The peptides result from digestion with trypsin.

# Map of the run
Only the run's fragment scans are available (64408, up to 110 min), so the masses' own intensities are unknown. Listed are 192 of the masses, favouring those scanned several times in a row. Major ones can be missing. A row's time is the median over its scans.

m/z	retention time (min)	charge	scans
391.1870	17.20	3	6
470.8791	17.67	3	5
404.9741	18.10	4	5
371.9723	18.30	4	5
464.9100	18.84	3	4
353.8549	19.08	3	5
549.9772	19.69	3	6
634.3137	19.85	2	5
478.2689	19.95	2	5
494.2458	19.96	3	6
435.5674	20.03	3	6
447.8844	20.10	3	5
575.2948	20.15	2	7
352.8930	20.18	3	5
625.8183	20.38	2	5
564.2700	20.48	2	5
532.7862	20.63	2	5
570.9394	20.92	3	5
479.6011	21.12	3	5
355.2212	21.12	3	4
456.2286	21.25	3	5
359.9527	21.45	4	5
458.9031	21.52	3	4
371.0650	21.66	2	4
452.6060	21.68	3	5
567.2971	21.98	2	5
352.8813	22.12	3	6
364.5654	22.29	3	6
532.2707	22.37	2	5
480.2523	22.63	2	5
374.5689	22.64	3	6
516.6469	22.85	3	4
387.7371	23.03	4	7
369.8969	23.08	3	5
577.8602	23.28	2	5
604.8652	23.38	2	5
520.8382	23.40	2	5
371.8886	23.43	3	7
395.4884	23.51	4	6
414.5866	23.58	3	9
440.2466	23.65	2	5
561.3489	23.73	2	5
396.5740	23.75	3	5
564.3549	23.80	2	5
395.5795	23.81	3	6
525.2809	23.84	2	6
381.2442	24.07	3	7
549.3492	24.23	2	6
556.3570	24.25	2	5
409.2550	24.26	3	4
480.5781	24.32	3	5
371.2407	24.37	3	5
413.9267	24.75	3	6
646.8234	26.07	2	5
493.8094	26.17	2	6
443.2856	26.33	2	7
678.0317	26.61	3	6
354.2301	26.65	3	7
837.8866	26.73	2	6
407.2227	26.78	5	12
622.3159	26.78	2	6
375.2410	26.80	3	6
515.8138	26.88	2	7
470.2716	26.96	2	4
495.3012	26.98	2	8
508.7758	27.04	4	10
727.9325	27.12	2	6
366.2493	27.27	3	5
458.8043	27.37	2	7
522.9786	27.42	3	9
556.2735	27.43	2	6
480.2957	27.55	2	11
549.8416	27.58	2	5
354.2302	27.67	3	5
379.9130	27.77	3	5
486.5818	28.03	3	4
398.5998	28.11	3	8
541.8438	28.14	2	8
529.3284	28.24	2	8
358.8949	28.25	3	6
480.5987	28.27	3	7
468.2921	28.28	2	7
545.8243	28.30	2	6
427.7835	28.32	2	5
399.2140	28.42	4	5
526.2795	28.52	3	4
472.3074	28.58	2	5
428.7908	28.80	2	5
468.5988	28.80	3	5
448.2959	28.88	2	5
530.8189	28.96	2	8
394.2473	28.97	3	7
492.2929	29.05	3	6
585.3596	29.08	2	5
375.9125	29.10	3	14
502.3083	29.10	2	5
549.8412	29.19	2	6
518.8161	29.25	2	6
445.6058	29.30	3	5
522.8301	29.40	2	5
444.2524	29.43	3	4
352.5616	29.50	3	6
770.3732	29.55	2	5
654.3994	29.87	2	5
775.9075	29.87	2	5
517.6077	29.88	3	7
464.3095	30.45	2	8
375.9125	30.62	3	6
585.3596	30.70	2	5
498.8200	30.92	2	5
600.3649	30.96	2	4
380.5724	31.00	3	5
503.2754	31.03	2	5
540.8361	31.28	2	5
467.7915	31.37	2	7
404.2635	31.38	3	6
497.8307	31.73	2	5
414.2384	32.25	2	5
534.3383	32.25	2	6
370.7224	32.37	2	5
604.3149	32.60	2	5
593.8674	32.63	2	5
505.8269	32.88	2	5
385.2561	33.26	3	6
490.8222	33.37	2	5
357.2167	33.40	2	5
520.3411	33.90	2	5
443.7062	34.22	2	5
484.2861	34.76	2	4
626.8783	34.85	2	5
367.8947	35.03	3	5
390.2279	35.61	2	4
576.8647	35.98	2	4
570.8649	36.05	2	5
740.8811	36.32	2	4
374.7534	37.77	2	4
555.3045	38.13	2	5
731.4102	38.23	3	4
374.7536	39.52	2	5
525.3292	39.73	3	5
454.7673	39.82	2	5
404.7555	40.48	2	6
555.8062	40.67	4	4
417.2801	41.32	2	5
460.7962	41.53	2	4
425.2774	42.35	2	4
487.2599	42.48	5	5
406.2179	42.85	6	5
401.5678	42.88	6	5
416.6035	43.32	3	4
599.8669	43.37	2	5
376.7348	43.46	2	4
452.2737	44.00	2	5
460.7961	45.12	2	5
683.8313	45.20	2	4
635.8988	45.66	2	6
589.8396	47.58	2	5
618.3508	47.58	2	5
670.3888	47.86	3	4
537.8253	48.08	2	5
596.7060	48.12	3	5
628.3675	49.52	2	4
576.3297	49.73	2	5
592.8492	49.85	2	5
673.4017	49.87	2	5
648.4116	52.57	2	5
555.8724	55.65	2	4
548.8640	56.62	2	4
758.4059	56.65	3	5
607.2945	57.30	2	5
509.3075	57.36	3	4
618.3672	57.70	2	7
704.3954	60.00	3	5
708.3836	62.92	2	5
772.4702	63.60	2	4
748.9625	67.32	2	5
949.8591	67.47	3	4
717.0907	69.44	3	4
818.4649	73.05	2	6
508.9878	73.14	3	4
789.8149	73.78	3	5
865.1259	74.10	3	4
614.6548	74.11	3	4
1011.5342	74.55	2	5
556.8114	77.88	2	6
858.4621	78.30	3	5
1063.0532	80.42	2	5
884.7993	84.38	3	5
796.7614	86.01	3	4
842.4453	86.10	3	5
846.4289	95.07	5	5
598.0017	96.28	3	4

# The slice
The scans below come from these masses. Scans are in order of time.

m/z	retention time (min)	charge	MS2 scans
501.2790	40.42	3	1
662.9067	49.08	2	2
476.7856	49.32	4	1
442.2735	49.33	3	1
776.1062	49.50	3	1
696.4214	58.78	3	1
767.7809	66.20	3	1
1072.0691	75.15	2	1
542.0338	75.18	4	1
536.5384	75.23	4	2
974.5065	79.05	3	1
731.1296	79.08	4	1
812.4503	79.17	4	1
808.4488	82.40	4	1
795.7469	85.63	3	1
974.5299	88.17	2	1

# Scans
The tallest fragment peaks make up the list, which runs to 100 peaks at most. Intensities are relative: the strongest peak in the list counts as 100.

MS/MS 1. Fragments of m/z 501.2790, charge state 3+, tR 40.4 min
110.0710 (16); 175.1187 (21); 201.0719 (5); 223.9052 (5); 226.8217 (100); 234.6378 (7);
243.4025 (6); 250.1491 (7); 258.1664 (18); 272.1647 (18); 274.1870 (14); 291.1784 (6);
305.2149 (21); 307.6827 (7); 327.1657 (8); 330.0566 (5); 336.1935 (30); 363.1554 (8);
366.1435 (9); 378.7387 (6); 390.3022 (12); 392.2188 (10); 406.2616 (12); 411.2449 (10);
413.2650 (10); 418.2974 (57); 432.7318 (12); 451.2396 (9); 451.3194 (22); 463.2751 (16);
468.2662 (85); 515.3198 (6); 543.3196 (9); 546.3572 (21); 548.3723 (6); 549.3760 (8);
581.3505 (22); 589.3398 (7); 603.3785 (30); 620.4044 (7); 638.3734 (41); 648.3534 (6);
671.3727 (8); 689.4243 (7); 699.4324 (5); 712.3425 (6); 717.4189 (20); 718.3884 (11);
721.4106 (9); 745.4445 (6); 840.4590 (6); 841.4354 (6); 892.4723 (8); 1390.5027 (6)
Best candidate: [TMTpro]-LQGNM[Oxidation]GIGHVR (secure, 99%)
Matched peaks: immonium H = 110.07 | y(1) = 175.12 | y(4)++ = 234.64 | y(2) = 274.19 | y(5)++ = 291.18 | tag ion = 305.21 | a(1) = 390.30 | y(3) = 411.24 | b(1) = 418.30 | y(4)-NH3 = 451.24 | y(4) = 468.27 | b(2) = 546.36 | y(5) = 581.35 | b(3) = 603.38 | y(6) = 638.37 | a(4) = 689.42 | b(4) = 717.42 | y(7)-CH4SO = 721.41 | y(9)-CH4SO = 892.47

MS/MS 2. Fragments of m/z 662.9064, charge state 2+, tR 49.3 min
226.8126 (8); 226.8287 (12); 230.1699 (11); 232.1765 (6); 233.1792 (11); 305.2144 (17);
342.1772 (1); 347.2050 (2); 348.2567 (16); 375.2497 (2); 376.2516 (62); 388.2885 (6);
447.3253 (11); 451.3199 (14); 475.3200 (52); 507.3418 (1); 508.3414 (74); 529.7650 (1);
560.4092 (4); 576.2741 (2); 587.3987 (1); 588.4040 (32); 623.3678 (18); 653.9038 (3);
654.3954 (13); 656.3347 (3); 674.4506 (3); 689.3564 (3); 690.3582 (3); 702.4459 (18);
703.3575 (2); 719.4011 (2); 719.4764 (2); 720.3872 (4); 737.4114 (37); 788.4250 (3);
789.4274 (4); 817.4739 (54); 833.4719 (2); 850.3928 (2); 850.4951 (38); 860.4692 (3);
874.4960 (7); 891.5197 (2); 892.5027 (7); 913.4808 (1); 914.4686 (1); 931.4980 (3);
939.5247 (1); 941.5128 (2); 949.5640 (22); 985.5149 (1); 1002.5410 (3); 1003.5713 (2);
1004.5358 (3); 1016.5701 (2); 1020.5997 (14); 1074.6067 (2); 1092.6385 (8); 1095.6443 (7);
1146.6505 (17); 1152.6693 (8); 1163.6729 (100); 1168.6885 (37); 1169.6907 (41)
Best candidate: [TMTpro]-AVLNDGK[TMTpro] (secure, 99%)
Matched peaks: tag ion = 305.21 | a(1) = 348.26 | b(1) = 376.25 | a(2) = 447.33 | y(1) = 451.32 | b(2) = 475.32 | y(2) = 508.34 | a(3) = 560.41 | b(3) = 588.40 | y(3) = 623.37 | prec-H2O++ = 653.90 | prec-NH3++ = 654.40 | a(4) = 674.45 | b(4) = 702.45 | y(4)-H2O = 719.40 | y(4)-NH3 = 720.39 | y(4) = 737.41 | b(5) = 817.47 | y(5)-NH3 = 833.47 | y(5) = 850.50 | b(6) = 874.50 | y(6) = 949.56

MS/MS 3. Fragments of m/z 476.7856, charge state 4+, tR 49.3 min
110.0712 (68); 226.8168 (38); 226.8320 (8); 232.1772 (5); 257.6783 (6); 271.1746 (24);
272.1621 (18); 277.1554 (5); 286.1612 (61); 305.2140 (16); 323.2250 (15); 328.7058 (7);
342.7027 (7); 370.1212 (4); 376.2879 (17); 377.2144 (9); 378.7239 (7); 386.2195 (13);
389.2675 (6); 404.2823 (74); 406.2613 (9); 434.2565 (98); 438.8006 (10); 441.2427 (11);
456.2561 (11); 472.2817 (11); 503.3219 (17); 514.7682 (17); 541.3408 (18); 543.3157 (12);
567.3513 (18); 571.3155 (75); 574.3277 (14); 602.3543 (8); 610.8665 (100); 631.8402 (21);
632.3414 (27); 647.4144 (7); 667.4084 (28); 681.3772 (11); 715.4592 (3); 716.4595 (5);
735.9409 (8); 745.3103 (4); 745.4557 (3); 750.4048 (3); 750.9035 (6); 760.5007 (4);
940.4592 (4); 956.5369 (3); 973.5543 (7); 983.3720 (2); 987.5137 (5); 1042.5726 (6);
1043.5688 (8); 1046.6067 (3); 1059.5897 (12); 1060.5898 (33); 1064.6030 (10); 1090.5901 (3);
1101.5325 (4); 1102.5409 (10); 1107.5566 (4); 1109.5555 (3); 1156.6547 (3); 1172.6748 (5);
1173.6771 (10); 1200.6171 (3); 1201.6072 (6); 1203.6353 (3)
Best candidate: [TMTpro]-EHLSQEVLGK[TMTpro]R (secure, 99%)
Matched peaks: immonium H = 110.07 | b(2)-H2O++ = 277.16 | b(2)++ = 286.16 | tag ion = 305.21 | b(3)++ = 342.70 | b(4)-H2O++ = 377.21 | b(4)++ = 386.22 | y(4)++ = 389.27 | a(1) = 406.26 | b(1) = 434.26 | y(5)++ = 438.80 | b(5)-H2O++ = 441.24 | prec-H2O++++ = 472.28 | y(6)++ = 503.32 | b(6)++ = 514.77 | a(2) = 543.32 | y(7)++ = 567.35 | b(2) = 571.32 | y(8)-NH3++ = 602.35 | y(8)++ = 610.87 | y(3)-NH3 = 647.41 | y(9)++ = 667.41 | y(10)++ = 735.94 | y(4)-NH3 = 760.50

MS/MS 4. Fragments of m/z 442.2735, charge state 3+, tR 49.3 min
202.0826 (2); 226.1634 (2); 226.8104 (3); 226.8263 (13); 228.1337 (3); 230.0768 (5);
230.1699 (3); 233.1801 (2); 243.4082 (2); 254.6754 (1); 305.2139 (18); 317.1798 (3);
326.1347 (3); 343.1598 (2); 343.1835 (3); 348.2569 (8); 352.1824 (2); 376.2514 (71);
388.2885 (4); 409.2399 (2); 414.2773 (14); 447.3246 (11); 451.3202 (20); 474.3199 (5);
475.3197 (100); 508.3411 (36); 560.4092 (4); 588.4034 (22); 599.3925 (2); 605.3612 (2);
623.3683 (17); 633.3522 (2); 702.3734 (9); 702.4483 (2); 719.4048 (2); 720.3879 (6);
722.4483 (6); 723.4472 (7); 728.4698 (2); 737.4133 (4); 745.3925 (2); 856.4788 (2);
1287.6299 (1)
The same neutral mass as scan 2, at another charge and at about the same time. Recurring here: scan 2's b(1), b(2), b(3), b(4), y(1), y(2), y(3) and y(4).
Best candidate: [TMTpro]-AVLNDGK[TMTpro] (secure, 99%)
Matched peaks: internal ND-CO = 202.08 | y(1)++ = 226.16 | internal LN = 228.13 | internal ND = 230.08 | y(2)++ = 254.68 | tag ion = 305.21 | internal LND = 343.16 | a(1) = 348.26 | b(1) = 376.25 | a(2) = 447.32 | y(1) = 451.32 | b(2) = 475.32 | y(2) = 508.34 | a(3) = 560.41 | b(3) = 588.40 | y(3)-H2O = 605.36 | y(3) = 623.37 | b(4) = 702.45 | y(4)-H2O = 719.40 | y(4)-NH3 = 720.39 | y(4) = 737.41 | b(6)-H2O = 856.48

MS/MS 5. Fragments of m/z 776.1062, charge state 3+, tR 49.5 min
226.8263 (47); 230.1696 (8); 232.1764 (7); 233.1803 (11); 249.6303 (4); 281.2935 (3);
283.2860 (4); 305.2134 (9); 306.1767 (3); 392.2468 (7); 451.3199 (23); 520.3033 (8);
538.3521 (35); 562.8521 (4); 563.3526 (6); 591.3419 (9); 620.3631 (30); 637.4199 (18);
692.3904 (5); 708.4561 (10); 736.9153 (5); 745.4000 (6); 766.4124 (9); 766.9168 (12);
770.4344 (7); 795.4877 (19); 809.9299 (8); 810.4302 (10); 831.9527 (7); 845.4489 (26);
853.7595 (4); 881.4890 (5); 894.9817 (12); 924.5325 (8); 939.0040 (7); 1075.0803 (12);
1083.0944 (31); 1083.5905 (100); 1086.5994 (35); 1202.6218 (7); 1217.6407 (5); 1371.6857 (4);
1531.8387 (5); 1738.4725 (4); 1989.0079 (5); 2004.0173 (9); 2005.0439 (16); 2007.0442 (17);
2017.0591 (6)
Best candidate: [TMTpro]-SQATK[TMTpro]DYESAVSK[TMTpro] (secure, 99%)
Matched peaks: tag ion = 305.21 | b(1) = 392.25 | y(1) = 451.32 | b(2) = 520.30 | y(2) = 538.35 | b(5)++ = 562.85 | a(3) = 563.35 | b(3) = 591.34 | b(6)++ = 620.36 | y(3) = 637.42 | b(4) = 692.39 | y(4) = 708.46 | b(8)++ = 766.41 | b(8)++ isotope = 766.92 | prec-NH3+++ = 770.43 | y(5) = 795.49 | b(9)++ = 809.93 | b(9)++ isotope = 810.43 | b(10)++ = 845.45 | b(11)++ = 894.98 | y(6) = 924.53 | y(8) = 1202.62

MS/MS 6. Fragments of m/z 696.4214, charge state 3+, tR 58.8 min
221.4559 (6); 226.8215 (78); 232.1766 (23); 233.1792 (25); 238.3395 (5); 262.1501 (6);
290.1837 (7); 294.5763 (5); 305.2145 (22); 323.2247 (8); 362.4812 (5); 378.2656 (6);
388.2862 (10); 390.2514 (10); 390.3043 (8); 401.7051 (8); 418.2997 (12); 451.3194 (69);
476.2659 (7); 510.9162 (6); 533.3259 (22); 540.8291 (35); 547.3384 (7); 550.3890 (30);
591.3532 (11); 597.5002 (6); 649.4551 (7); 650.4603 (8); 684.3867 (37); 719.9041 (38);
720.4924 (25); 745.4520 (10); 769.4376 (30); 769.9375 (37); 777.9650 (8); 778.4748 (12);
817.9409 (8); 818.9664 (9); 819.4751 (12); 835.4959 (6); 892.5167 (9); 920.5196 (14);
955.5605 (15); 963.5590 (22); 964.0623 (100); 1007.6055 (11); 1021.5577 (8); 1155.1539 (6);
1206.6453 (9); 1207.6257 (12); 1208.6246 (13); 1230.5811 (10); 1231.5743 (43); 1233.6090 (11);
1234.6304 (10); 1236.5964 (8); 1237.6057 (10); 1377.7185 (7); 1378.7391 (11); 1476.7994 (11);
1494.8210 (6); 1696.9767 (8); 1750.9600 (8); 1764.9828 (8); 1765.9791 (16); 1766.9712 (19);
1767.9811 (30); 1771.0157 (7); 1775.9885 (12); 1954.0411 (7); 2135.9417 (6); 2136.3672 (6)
Best candidate: [TMTpro]-LDK[TMTpro]DTADAVVK[TMTpro] (favoured, 80%) / [TMTpro]-IDK[TMTpro]DTADAVVK[TMTpro] (outside chance, 15%)
Leucine and isoleucine cannot be told apart here.
Matched peaks (first sequence): tag ion = 305.21 | a(1) = 390.30 | b(1) = 418.30 | y(1) = 451.32 | b(2) = 533.33 | b(4)++ = 540.83 | y(2) = 550.39 | b(5)++ = 591.35 | y(3) = 649.46 | b(7)++ = 684.39 | b(8)++ = 719.90 | y(4) = 720.49 | b(9)++ = 769.44 | b(9)++ isotope = 769.94 | y(9)++ = 777.97 | b(10)++ = 818.97 | b(10)++ isotope = 819.48 | y(7) = 1007.61

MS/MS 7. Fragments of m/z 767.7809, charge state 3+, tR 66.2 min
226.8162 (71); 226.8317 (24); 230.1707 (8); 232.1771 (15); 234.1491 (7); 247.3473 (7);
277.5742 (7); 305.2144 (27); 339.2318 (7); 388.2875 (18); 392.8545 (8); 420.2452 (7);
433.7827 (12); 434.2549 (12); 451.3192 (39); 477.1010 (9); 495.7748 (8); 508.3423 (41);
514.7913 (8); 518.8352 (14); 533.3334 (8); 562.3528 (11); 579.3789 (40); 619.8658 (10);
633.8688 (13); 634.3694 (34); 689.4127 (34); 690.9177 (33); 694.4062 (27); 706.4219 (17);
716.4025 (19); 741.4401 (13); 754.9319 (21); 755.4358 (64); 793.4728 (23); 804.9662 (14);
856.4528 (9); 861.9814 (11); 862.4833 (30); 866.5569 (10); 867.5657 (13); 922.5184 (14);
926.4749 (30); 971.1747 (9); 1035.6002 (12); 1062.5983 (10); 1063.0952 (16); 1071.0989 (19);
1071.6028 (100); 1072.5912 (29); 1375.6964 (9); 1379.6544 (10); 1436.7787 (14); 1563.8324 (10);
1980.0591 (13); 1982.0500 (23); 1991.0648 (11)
Best candidate: [TMTpro]-EK[TMTpro]PTW[Oxidation]LEVDAGK[TMTpro] (favoured, 65%) / [TMTpro]-EK[TMTpro]P[Oxidation]TWLEVDAGK[TMTpro] (outside chance, 10%) / something unlisted (outside chance, 25%)
The peaks do not settle the modification site.
Matched peaks (first sequence): tag ion = 305.21 | b(2)++ = 433.78 | b(1) = 434.25 | y(1) = 451.32 | y(2) = 508.34 | y(3)-NH3 = 562.35 | y(3) = 579.38 | b(5)++ = 633.87 | y(4) = 694.41 | b(7)++ = 754.93 | y(5) = 793.47 | b(9)++ = 861.98 | b(2) = 866.56 | y(6) = 922.52 | y(7) = 1035.60

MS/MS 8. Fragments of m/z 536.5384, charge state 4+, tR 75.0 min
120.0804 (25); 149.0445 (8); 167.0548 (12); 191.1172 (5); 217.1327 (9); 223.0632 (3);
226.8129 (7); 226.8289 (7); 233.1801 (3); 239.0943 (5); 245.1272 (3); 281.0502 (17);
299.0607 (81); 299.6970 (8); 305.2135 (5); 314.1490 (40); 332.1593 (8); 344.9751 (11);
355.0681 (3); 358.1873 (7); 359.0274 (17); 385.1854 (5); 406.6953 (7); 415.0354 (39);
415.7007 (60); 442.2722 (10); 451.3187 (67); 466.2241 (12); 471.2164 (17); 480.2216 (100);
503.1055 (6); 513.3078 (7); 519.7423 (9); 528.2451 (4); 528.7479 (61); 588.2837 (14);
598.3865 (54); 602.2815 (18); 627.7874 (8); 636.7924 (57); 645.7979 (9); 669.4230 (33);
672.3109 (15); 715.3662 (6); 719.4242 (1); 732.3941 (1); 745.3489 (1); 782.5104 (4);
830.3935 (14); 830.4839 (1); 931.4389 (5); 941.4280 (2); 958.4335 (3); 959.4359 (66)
Best candidate: [TMTpro]-HASDDEPFSALAFK[TMTpro] (secure, 99%)
Matched peaks: immonium F = 120.08 | internal PF-CO = 217.13 | internal PF = 245.13 | y(2)++ = 299.70 | tag ion = 305.21 | internal PFS-H2O = 314.15 | internal PFS = 332.16 | b(4)++ = 358.19 | b(5)-H2O++ = 406.70 | b(5)++ = 415.70 | b(1) = 442.27 | y(1) = 451.32 | b(6)-H2O++ = 471.22 | b(6)++ = 480.22 | b(2) = 513.31 | b(7)-H2O++ = 519.74 | b(7)++ = 528.75 | y(2) = 598.39 | b(8)++ = 602.28 | b(9)-H2O++ = 636.79 | b(9)++ = 645.80 | y(3) = 669.42 | b(10)-H2O++ = 672.31 | b(4) = 715.37 | y(4) = 782.51 | b(5) = 830.39 | a(6) = 931.44 | b(6)-H2O = 941.43 | b(6) = 959.44

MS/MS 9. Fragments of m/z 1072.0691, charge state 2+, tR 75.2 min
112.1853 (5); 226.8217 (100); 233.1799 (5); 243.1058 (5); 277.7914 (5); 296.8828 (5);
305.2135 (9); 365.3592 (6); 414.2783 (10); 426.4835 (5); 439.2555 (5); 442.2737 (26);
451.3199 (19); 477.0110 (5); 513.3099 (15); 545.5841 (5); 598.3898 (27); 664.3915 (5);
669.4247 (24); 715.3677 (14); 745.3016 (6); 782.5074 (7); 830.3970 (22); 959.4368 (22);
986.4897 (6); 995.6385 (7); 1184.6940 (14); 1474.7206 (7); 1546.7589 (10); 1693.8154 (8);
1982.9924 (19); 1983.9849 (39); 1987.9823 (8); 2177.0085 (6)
The same neutral mass as scan 8, in a different charge state and at about the same time. The peaks in common include that scan's b(2), b(4), b(5), b(6), y(1), y(2), y(3) and y(4).
Best candidate: [TMTpro]-HASDDEPFSALAFK[TMTpro] (secure, 99%)
Matched peaks: tag ion = 305.21 | a(1) = 414.28 | b(1) = 442.27 | y(1) = 451.32 | b(2) = 513.31 | y(2) = 598.39 | y(3) = 669.42 | b(4) = 715.37 | y(4) = 782.51 | b(5) = 830.40 | b(6) = 959.44 | y(8) = 1184.69 | b(11) = 1474.72

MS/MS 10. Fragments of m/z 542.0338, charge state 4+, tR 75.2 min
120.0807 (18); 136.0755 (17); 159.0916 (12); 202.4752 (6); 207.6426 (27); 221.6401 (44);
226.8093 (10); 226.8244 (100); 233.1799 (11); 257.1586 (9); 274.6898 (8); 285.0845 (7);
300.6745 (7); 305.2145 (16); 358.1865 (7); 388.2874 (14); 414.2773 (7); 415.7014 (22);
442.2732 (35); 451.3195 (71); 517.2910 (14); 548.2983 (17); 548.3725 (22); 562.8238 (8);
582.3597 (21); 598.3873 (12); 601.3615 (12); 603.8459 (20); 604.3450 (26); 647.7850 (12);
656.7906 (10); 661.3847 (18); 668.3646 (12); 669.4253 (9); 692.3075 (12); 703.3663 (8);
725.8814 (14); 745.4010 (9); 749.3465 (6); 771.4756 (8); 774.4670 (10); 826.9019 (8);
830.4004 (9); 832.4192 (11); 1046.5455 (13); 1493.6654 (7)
Relative to scan 8, this peptide measures about 21.98 Da heavier. Shared peaks include that scan's b(1), b(4)++, b(5), b(5)++, y(1), y(2) and y(3). Shifted by that mass, divided by the ion's charge: scan 8's b(9)++ to 656.79.
Best candidate: [TMTpro]-HASDDEPFSALAFK[TMTpro] with a sodium ion in place of a proton (+21.982 Da); the site is not settled (probable, 90%)
Matched peaks: immonium F = 120.08 | b(1)++ = 221.64 | b(2)++ = 257.16 | b(3)++ = 300.67 | tag ion = 305.21 | b(4)++ = 358.19 | a(1) = 414.28 | b(5)++ = 415.70 | b(1) = 442.27 | y(1) = 451.32 | y(2) = 598.39 | b(9)-H2O++ = 647.79 | b(9)++ = 656.79 | y(9)++ = 668.36 | y(3) = 669.43 | b(10)++ = 692.31 | y(10)++ = 725.88 | y(12)++ = 826.90 | b(5) = 830.40

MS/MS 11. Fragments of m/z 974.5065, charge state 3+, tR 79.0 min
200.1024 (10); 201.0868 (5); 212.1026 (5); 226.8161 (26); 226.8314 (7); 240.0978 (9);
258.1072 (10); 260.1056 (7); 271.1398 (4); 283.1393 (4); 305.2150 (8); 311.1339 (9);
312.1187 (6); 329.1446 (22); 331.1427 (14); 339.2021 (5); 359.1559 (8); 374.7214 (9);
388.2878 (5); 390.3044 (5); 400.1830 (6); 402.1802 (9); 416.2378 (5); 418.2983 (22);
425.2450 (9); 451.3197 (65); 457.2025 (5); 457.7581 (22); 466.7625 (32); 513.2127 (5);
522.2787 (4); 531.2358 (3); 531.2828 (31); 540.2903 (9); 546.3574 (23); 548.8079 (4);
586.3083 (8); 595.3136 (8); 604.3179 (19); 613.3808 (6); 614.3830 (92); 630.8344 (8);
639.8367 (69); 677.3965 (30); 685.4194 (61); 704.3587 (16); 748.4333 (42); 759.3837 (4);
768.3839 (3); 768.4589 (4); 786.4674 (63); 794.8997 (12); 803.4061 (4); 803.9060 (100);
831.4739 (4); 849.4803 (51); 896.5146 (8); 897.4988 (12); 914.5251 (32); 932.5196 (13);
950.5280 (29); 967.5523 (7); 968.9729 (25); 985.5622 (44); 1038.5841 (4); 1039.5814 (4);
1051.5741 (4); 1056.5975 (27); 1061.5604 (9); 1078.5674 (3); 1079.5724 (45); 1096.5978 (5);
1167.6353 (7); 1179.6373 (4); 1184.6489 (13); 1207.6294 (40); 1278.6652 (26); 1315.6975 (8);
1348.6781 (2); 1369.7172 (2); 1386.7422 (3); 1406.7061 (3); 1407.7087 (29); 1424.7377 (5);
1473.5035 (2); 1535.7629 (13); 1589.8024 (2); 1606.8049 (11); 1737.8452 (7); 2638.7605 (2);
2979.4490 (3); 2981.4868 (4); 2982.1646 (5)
Best candidate: [TMTpro]-IQMATTEQAEQAMQAAQTAYK[TMTpro] (secure, 99%)
Matched peaks: internal QA = 200.10 | internal AE = 201.09 | internal EQ-H2O = 240.10 | internal EQ = 258.11 | internal QM = 260.11 | internal QAA = 271.14 | tag ion = 305.22 | internal EQA-H2O = 311.13 | internal EQA = 329.14 | internal QMA = 331.14 | internal TEQ = 359.16 | a(1) = 390.30 | internal AEQA = 400.18 | internal AMQA = 402.18 | b(1) = 418.30 | y(1) = 451.32 | internal QAEQ = 457.20 | b(2) = 546.36 | y(2) = 614.38 | b(3) = 677.40 | y(3) = 685.42 | b(4) = 748.43 | y(4)-H2O = 768.46 | y(4) = 786.47 | b(5)-H2O = 831.47 | b(5) = 849.48 | y(5)-H2O = 896.51 | y(5)-NH3 = 897.50 | y(5) = 914.53 | b(6)-H2O = 932.52 | b(6) = 950.53 | y(6)-H2O = 967.55 | y(6) = 985.56 | y(7)-H2O = 1038.58 | y(7)-NH3 = 1039.58 | a(7) = 1051.57 | y(7) = 1056.60 | b(7)-H2O = 1061.56 | b(7) = 1079.57 | y(8)-NH3 = 1167.64 | a(8) = 1179.64 | y(8) = 1184.65 | b(8) = 1207.63 | b(9) = 1278.67 | y(9) = 1315.70 | y(10)-NH3 = 1369.72 | y(10) = 1386.74 | b(10) = 1407.71 | b(11) = 1535.76 | b(12) = 1606.80 | b(13) = 1737.85

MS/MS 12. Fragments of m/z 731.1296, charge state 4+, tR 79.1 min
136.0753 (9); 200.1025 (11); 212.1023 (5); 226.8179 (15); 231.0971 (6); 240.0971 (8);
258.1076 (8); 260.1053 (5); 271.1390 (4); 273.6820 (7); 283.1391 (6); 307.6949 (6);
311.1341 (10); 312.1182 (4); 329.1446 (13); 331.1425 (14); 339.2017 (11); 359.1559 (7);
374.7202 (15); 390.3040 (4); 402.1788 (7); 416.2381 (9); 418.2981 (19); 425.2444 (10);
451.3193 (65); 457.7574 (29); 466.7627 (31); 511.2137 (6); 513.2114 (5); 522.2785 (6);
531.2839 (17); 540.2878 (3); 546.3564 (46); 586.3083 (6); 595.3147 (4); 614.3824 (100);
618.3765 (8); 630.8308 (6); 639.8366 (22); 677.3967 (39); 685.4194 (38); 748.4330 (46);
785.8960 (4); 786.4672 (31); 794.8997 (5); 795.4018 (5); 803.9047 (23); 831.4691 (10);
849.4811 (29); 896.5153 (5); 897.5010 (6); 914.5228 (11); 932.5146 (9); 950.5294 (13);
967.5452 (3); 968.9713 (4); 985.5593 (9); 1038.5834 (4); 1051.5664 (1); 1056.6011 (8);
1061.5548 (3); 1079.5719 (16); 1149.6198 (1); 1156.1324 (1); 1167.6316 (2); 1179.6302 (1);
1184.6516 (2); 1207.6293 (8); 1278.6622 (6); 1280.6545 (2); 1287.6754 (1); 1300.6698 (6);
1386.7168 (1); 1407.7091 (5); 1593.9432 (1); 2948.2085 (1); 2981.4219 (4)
Same neutral mass as scan 11, at another charge and at about the same time. Recurring here: scan 11's y(1), y(2), y(3), y(4), y(5), y(6), y(7) and y(8).
Best candidate: [TMTpro]-IQMATTEQAEQAMQAAQTAYK[TMTpro] (secure, 99%)
Matched peaks: immonium Y = 136.08 | internal QA = 200.10 | internal TE = 231.10 | internal EQ-H2O = 240.10 | internal EQ = 258.11 | internal QM = 260.11 | internal QAA = 271.14 | y(2)++ = 307.69 | internal EQA-H2O = 311.13 | internal EQA = 329.14 | internal QMA = 331.14 | internal TEQ = 359.16 | a(1) = 390.30 | internal AMQA = 402.18 | b(1) = 418.30 | y(1) = 451.32 | b(2) = 546.36 | y(2) = 614.38 | b(3) = 677.40 | y(3) = 685.42 | b(4) = 748.43 | y(4) = 786.47 | b(5)-H2O = 831.47 | b(5) = 849.48 | y(5)-H2O = 896.52 | y(5)-NH3 = 897.50 | y(5) = 914.52 | b(6)-H2O = 932.51 | b(6) = 950.53 | y(6)-H2O = 967.55 | y(6) = 985.56 | y(7)-H2O = 1038.58 | y(7) = 1056.60 | b(7)-H2O = 1061.55 | b(7) = 1079.57 | y(8)-NH3 = 1167.63 | a(8) = 1179.63 | y(8) = 1184.65 | b(8) = 1207.63 | b(9) = 1278.66 | b(10) = 1407.71

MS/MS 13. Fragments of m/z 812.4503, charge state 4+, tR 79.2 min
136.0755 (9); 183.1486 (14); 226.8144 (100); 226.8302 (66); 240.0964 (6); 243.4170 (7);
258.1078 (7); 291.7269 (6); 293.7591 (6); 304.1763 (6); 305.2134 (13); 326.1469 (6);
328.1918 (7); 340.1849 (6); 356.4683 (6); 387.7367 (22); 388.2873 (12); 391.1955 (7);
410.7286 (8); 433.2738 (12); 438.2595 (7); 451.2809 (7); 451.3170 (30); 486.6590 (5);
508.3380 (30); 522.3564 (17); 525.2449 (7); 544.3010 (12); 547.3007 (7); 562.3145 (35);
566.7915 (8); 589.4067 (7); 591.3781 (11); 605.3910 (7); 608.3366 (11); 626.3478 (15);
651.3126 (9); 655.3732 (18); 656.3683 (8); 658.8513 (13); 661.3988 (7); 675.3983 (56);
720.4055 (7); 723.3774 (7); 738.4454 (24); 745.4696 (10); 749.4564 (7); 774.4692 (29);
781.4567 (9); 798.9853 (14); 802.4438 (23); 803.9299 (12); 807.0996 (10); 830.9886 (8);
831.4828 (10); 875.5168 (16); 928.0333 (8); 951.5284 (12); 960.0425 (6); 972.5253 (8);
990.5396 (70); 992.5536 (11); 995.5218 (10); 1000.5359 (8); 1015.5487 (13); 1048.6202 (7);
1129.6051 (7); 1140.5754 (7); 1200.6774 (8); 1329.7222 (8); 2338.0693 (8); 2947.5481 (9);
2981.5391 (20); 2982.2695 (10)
Best candidate: [TMTpro]-QEIVTDPLEQEVNK[TMTpro]NVFM[Oxidation]GK[TMTpro] (secure, 99%)
Matched peaks: tag ion = 305.21 | y(3)++ = 328.19 | internal PLE = 340.18 | b(1) = 433.27 | y(1) = 451.32 | y(2) = 508.34 | b(2)-H2O = 544.30 | b(2) = 562.31 | y(3)-CH4SO = 591.38 | y(3) = 655.37 | internal NK[TMTpro]N = 661.40 | b(3) = 675.40 | y(4)-CH4SO = 738.45 | y(8)-CH4SO++ = 749.46 | b(4) = 774.47 | y(8)++ = 781.46 | y(9)-CH4SO++ = 798.99 | y(4) = 802.44 | y(9)++ = 830.99 | y(9)++ isotope = 831.48 | b(5) = 875.52 | b(6)-H2O = 972.53 | b(6) = 990.54 | y(6) = 1015.55 | b(8) = 1200.68 | b(9) = 1329.72

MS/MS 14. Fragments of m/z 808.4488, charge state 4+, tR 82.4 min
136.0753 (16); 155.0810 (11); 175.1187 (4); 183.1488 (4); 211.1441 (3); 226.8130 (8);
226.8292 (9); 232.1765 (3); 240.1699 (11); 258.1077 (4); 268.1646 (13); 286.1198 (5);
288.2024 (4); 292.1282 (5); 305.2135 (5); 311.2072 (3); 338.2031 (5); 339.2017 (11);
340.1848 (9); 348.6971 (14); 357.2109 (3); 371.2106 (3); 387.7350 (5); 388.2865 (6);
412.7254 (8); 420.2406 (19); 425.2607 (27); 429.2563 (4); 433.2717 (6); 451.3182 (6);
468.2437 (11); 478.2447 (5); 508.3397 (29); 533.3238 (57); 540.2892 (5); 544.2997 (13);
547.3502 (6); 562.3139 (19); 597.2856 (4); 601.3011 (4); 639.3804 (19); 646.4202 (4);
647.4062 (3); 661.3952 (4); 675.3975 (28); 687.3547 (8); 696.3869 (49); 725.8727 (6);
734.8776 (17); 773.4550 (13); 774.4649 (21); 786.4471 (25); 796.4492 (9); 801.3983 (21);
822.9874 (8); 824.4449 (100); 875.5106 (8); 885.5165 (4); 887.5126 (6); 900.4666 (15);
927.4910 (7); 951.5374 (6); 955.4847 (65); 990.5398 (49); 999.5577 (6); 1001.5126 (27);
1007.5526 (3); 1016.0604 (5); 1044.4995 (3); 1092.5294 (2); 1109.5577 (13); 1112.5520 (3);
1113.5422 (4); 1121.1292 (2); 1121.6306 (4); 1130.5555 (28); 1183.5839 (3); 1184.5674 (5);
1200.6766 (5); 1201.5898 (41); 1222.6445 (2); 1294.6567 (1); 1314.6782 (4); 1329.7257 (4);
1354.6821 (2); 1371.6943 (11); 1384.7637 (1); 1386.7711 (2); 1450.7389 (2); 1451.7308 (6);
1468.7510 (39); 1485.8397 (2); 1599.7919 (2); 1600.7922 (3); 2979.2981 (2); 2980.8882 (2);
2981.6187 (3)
Compared with scan 13, the neutral mass is about 16.01 Da lighter. The peaks in common include that scan's b(3), b(4), b(5), b(6), b(8), b(9), y(1) and y(2). Moved by the same mass, divided by the ion's charge: that scan's y(3) to 639.38, y(4) to 786.45, y(6) to 999.56, y(8)++ to 773.46, y(9)++ to 822.99.
Best candidate: [TMTpro]-QEIVTDPLEQEVNK[TMTpro]NVFMGK[TMTpro] (secure, 99%)
Matched peaks: tag ion = 305.21 | internal PLE = 340.18 | b(1) = 433.27 | y(1) = 451.32 | internal PLEQ = 468.24 | y(2) = 508.34 | b(2)-H2O = 544.30 | b(2) = 562.31 | internal PLEQE = 597.29 | y(3) = 639.38 | internal VNK[TMTpro] = 646.42 | a(3) = 647.41 | internal NK[TMTpro]N = 661.40 | b(3) = 675.40 | y(8)++ = 773.46 | b(4) = 774.46 | y(4) = 786.45 | y(9)++ = 822.99 | b(5) = 875.51 | y(5) = 885.52 | y(10)++ = 887.51 | y(11)++ = 951.54 | b(6) = 990.54 | y(6) = 999.56 | y(12)-NH3++ = 1007.55 | y(12)++ = 1016.06 | y(14)++ = 1121.13 | y(14)++ isotope = 1121.63 | b(8) = 1200.68 | b(9) = 1329.73
Likely interfering peptide: [TMTpro]-DIYQMPGIAETVNFDHIR (3+, m/z 808.41): y(1) = 175.12 | y(2) = 288.20 | y(3) = 425.26 | b(2) = 533.32 | y(4) = 540.29 | y(5) = 687.35 | b(3) = 696.39 | y(6) = 801.40 | b(4) = 824.44 | y(7) = 900.47 | b(5) = 955.48 | y(8) = 1001.51 | b(7) = 1109.56 | y(9) = 1130.56 | y(10) = 1201.59 | b(8) = 1222.64 | y(11) = 1314.68 | y(12) = 1371.69 | y(13) = 1468.75 | y(14) = 1599.79

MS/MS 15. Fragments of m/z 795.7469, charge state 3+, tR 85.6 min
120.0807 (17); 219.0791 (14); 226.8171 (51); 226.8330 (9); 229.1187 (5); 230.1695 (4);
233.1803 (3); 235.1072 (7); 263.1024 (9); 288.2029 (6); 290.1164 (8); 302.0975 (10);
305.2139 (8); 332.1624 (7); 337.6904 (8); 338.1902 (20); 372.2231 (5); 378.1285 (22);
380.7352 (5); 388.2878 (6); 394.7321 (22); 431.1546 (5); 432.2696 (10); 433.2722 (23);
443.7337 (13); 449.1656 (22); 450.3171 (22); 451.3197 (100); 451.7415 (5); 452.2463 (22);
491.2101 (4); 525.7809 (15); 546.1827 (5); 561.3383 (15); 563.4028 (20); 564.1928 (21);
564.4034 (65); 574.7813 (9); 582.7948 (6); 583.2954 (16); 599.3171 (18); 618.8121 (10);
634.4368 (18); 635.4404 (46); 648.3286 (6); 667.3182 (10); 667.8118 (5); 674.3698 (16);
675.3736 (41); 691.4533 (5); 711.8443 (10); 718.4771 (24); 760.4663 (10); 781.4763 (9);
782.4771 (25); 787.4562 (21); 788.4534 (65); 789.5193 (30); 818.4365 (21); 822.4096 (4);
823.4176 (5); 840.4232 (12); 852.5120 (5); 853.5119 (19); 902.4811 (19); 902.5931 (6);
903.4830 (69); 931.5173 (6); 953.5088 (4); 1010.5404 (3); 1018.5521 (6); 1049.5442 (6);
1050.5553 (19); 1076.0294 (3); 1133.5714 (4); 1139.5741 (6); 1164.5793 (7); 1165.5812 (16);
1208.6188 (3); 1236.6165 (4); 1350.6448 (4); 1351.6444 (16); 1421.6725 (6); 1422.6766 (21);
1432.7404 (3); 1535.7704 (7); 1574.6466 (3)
Best candidate: [TMTpro]-YMPGSLGELDSLGLSGSEIR (probable, 90%)
Matched peaks: y(2) = 288.20 | tag ion = 305.21 | b(2) = 599.32 | y(6) = 648.33 | y(8) = 818.44 | b(5)-H2O = 822.41 | b(5) = 840.42 | y(9) = 931.52 | b(6) = 953.51 | y(10) = 1018.55 | y(11) = 1133.57 | b(8) = 1139.57 | y(14) = 1432.74

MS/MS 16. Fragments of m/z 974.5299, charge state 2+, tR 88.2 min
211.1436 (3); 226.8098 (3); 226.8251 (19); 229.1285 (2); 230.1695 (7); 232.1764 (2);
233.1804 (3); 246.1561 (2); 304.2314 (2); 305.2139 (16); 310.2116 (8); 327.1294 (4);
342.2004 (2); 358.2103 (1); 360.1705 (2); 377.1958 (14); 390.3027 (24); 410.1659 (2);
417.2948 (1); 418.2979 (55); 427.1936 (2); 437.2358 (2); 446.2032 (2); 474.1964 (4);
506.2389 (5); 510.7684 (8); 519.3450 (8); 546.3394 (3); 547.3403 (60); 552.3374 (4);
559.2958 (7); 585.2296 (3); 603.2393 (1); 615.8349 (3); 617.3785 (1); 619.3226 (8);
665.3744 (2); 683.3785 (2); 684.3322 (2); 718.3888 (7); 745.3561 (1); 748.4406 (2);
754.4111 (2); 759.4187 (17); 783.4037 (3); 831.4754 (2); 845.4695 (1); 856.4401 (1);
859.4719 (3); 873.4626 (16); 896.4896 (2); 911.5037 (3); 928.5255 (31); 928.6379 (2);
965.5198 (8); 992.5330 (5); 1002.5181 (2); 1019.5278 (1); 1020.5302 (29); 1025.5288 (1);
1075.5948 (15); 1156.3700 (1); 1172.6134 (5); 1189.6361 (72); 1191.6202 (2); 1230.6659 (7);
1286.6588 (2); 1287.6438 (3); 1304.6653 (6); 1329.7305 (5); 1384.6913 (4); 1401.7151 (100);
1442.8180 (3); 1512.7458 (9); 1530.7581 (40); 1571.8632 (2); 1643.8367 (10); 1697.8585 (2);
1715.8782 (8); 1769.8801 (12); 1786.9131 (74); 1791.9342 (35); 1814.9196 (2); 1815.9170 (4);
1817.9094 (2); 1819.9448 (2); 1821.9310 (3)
Best candidate: [TMTpro]-IEPDNFPIVIEMAR (secure, 99%)
Matched peaks: internal PI = 211.14 | y(2)-NH3 = 229.13 | y(2) = 246.16 | tag ion = 305.21 | internal PIV = 310.21 | internal PDN = 327.13 | internal VIE = 342.20 | internal FPI = 358.21 | y(3)-NH3 = 360.17 | y(3) = 377.20 | a(1) = 390.30 | b(1) = 418.30 | internal PDNF = 474.20 | y(4) = 506.24 | a(2) = 519.35 | b(2) = 547.34 | internal PIVIE = 552.34 | y(5) = 619.32 | internal PIVIEM = 683.38 | internal PDNFPI = 684.33 | y(6) = 718.39 | b(4) = 759.42 | y(7) = 831.48 | a(5) = 845.47 | b(5)-NH3 = 856.44 | b(5) = 873.46 | y(8)-NH3 = 911.50 | y(8) = 928.53 | prec-H2O++ = 965.52 | a(6) = 992.53 | b(6)-H2O = 1002.52 | b(6) = 1020.53 | y(9) = 1075.59 | y(10)-NH3 = 1172.61 | y(10) = 1189.64 | b(8) = 1230.67 | y(11)-H2O = 1286.66 | y(11)-NH3 = 1287.64 | y(11) = 1304.67 | b(9) = 1329.73 | y(12)-NH3 = 1384.69 | y(12) = 1401.72 | b(10) = 1442.82 | y(13)-H2O = 1512.75 | y(13) = 1530.76 | b(11) = 1571.86

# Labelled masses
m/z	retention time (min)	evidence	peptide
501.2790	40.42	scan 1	[TMTpro]-LQGNM[Oxidation]GIGHVR
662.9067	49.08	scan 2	[TMTpro]-AVLNDGK[TMTpro]
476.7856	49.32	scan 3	[TMTpro]-EHLSQEVLGK[TMTpro]R
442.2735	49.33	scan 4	[TMTpro]-AVLNDGK[TMTpro]
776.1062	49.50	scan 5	[TMTpro]-SQATK[TMTpro]DYESAVSK[TMTpro]
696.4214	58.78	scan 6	[TMTpro]-LDK[TMTpro]DTADAVVK[TMTpro] (I or L uncertain)
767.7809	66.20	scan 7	[TMTpro]-EK[TMTpro]PTW[Oxidation]LEVDAGK[TMTpro] (uncertain)
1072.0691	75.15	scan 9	[TMTpro]-HASDDEPFSALAFK[TMTpro]
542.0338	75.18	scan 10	[TMTpro]-HASDDEPFSALAFK[TMTpro] plus a sodium ion in place of a proton (+21.982 Da), site not determined
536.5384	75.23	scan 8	[TMTpro]-HASDDEPFSALAFK[TMTpro]
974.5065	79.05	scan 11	[TMTpro]-IQMATTEQAEQAMQAAQTAYK[TMTpro]
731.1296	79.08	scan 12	[TMTpro]-IQMATTEQAEQAMQAAQTAYK[TMTpro]
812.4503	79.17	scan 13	[TMTpro]-QEIVTDPLEQEVNK[TMTpro]NVFM[Oxidation]GK[TMTpro]
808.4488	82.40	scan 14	[TMTpro]-QEIVTDPLEQEVNK[TMTpro]NVFMGK[TMTpro]
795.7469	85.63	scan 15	[TMTpro]-YMPGSLGELDSLGLSGSEIR
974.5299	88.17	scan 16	[TMTpro]-IEPDNFPIVIEMAR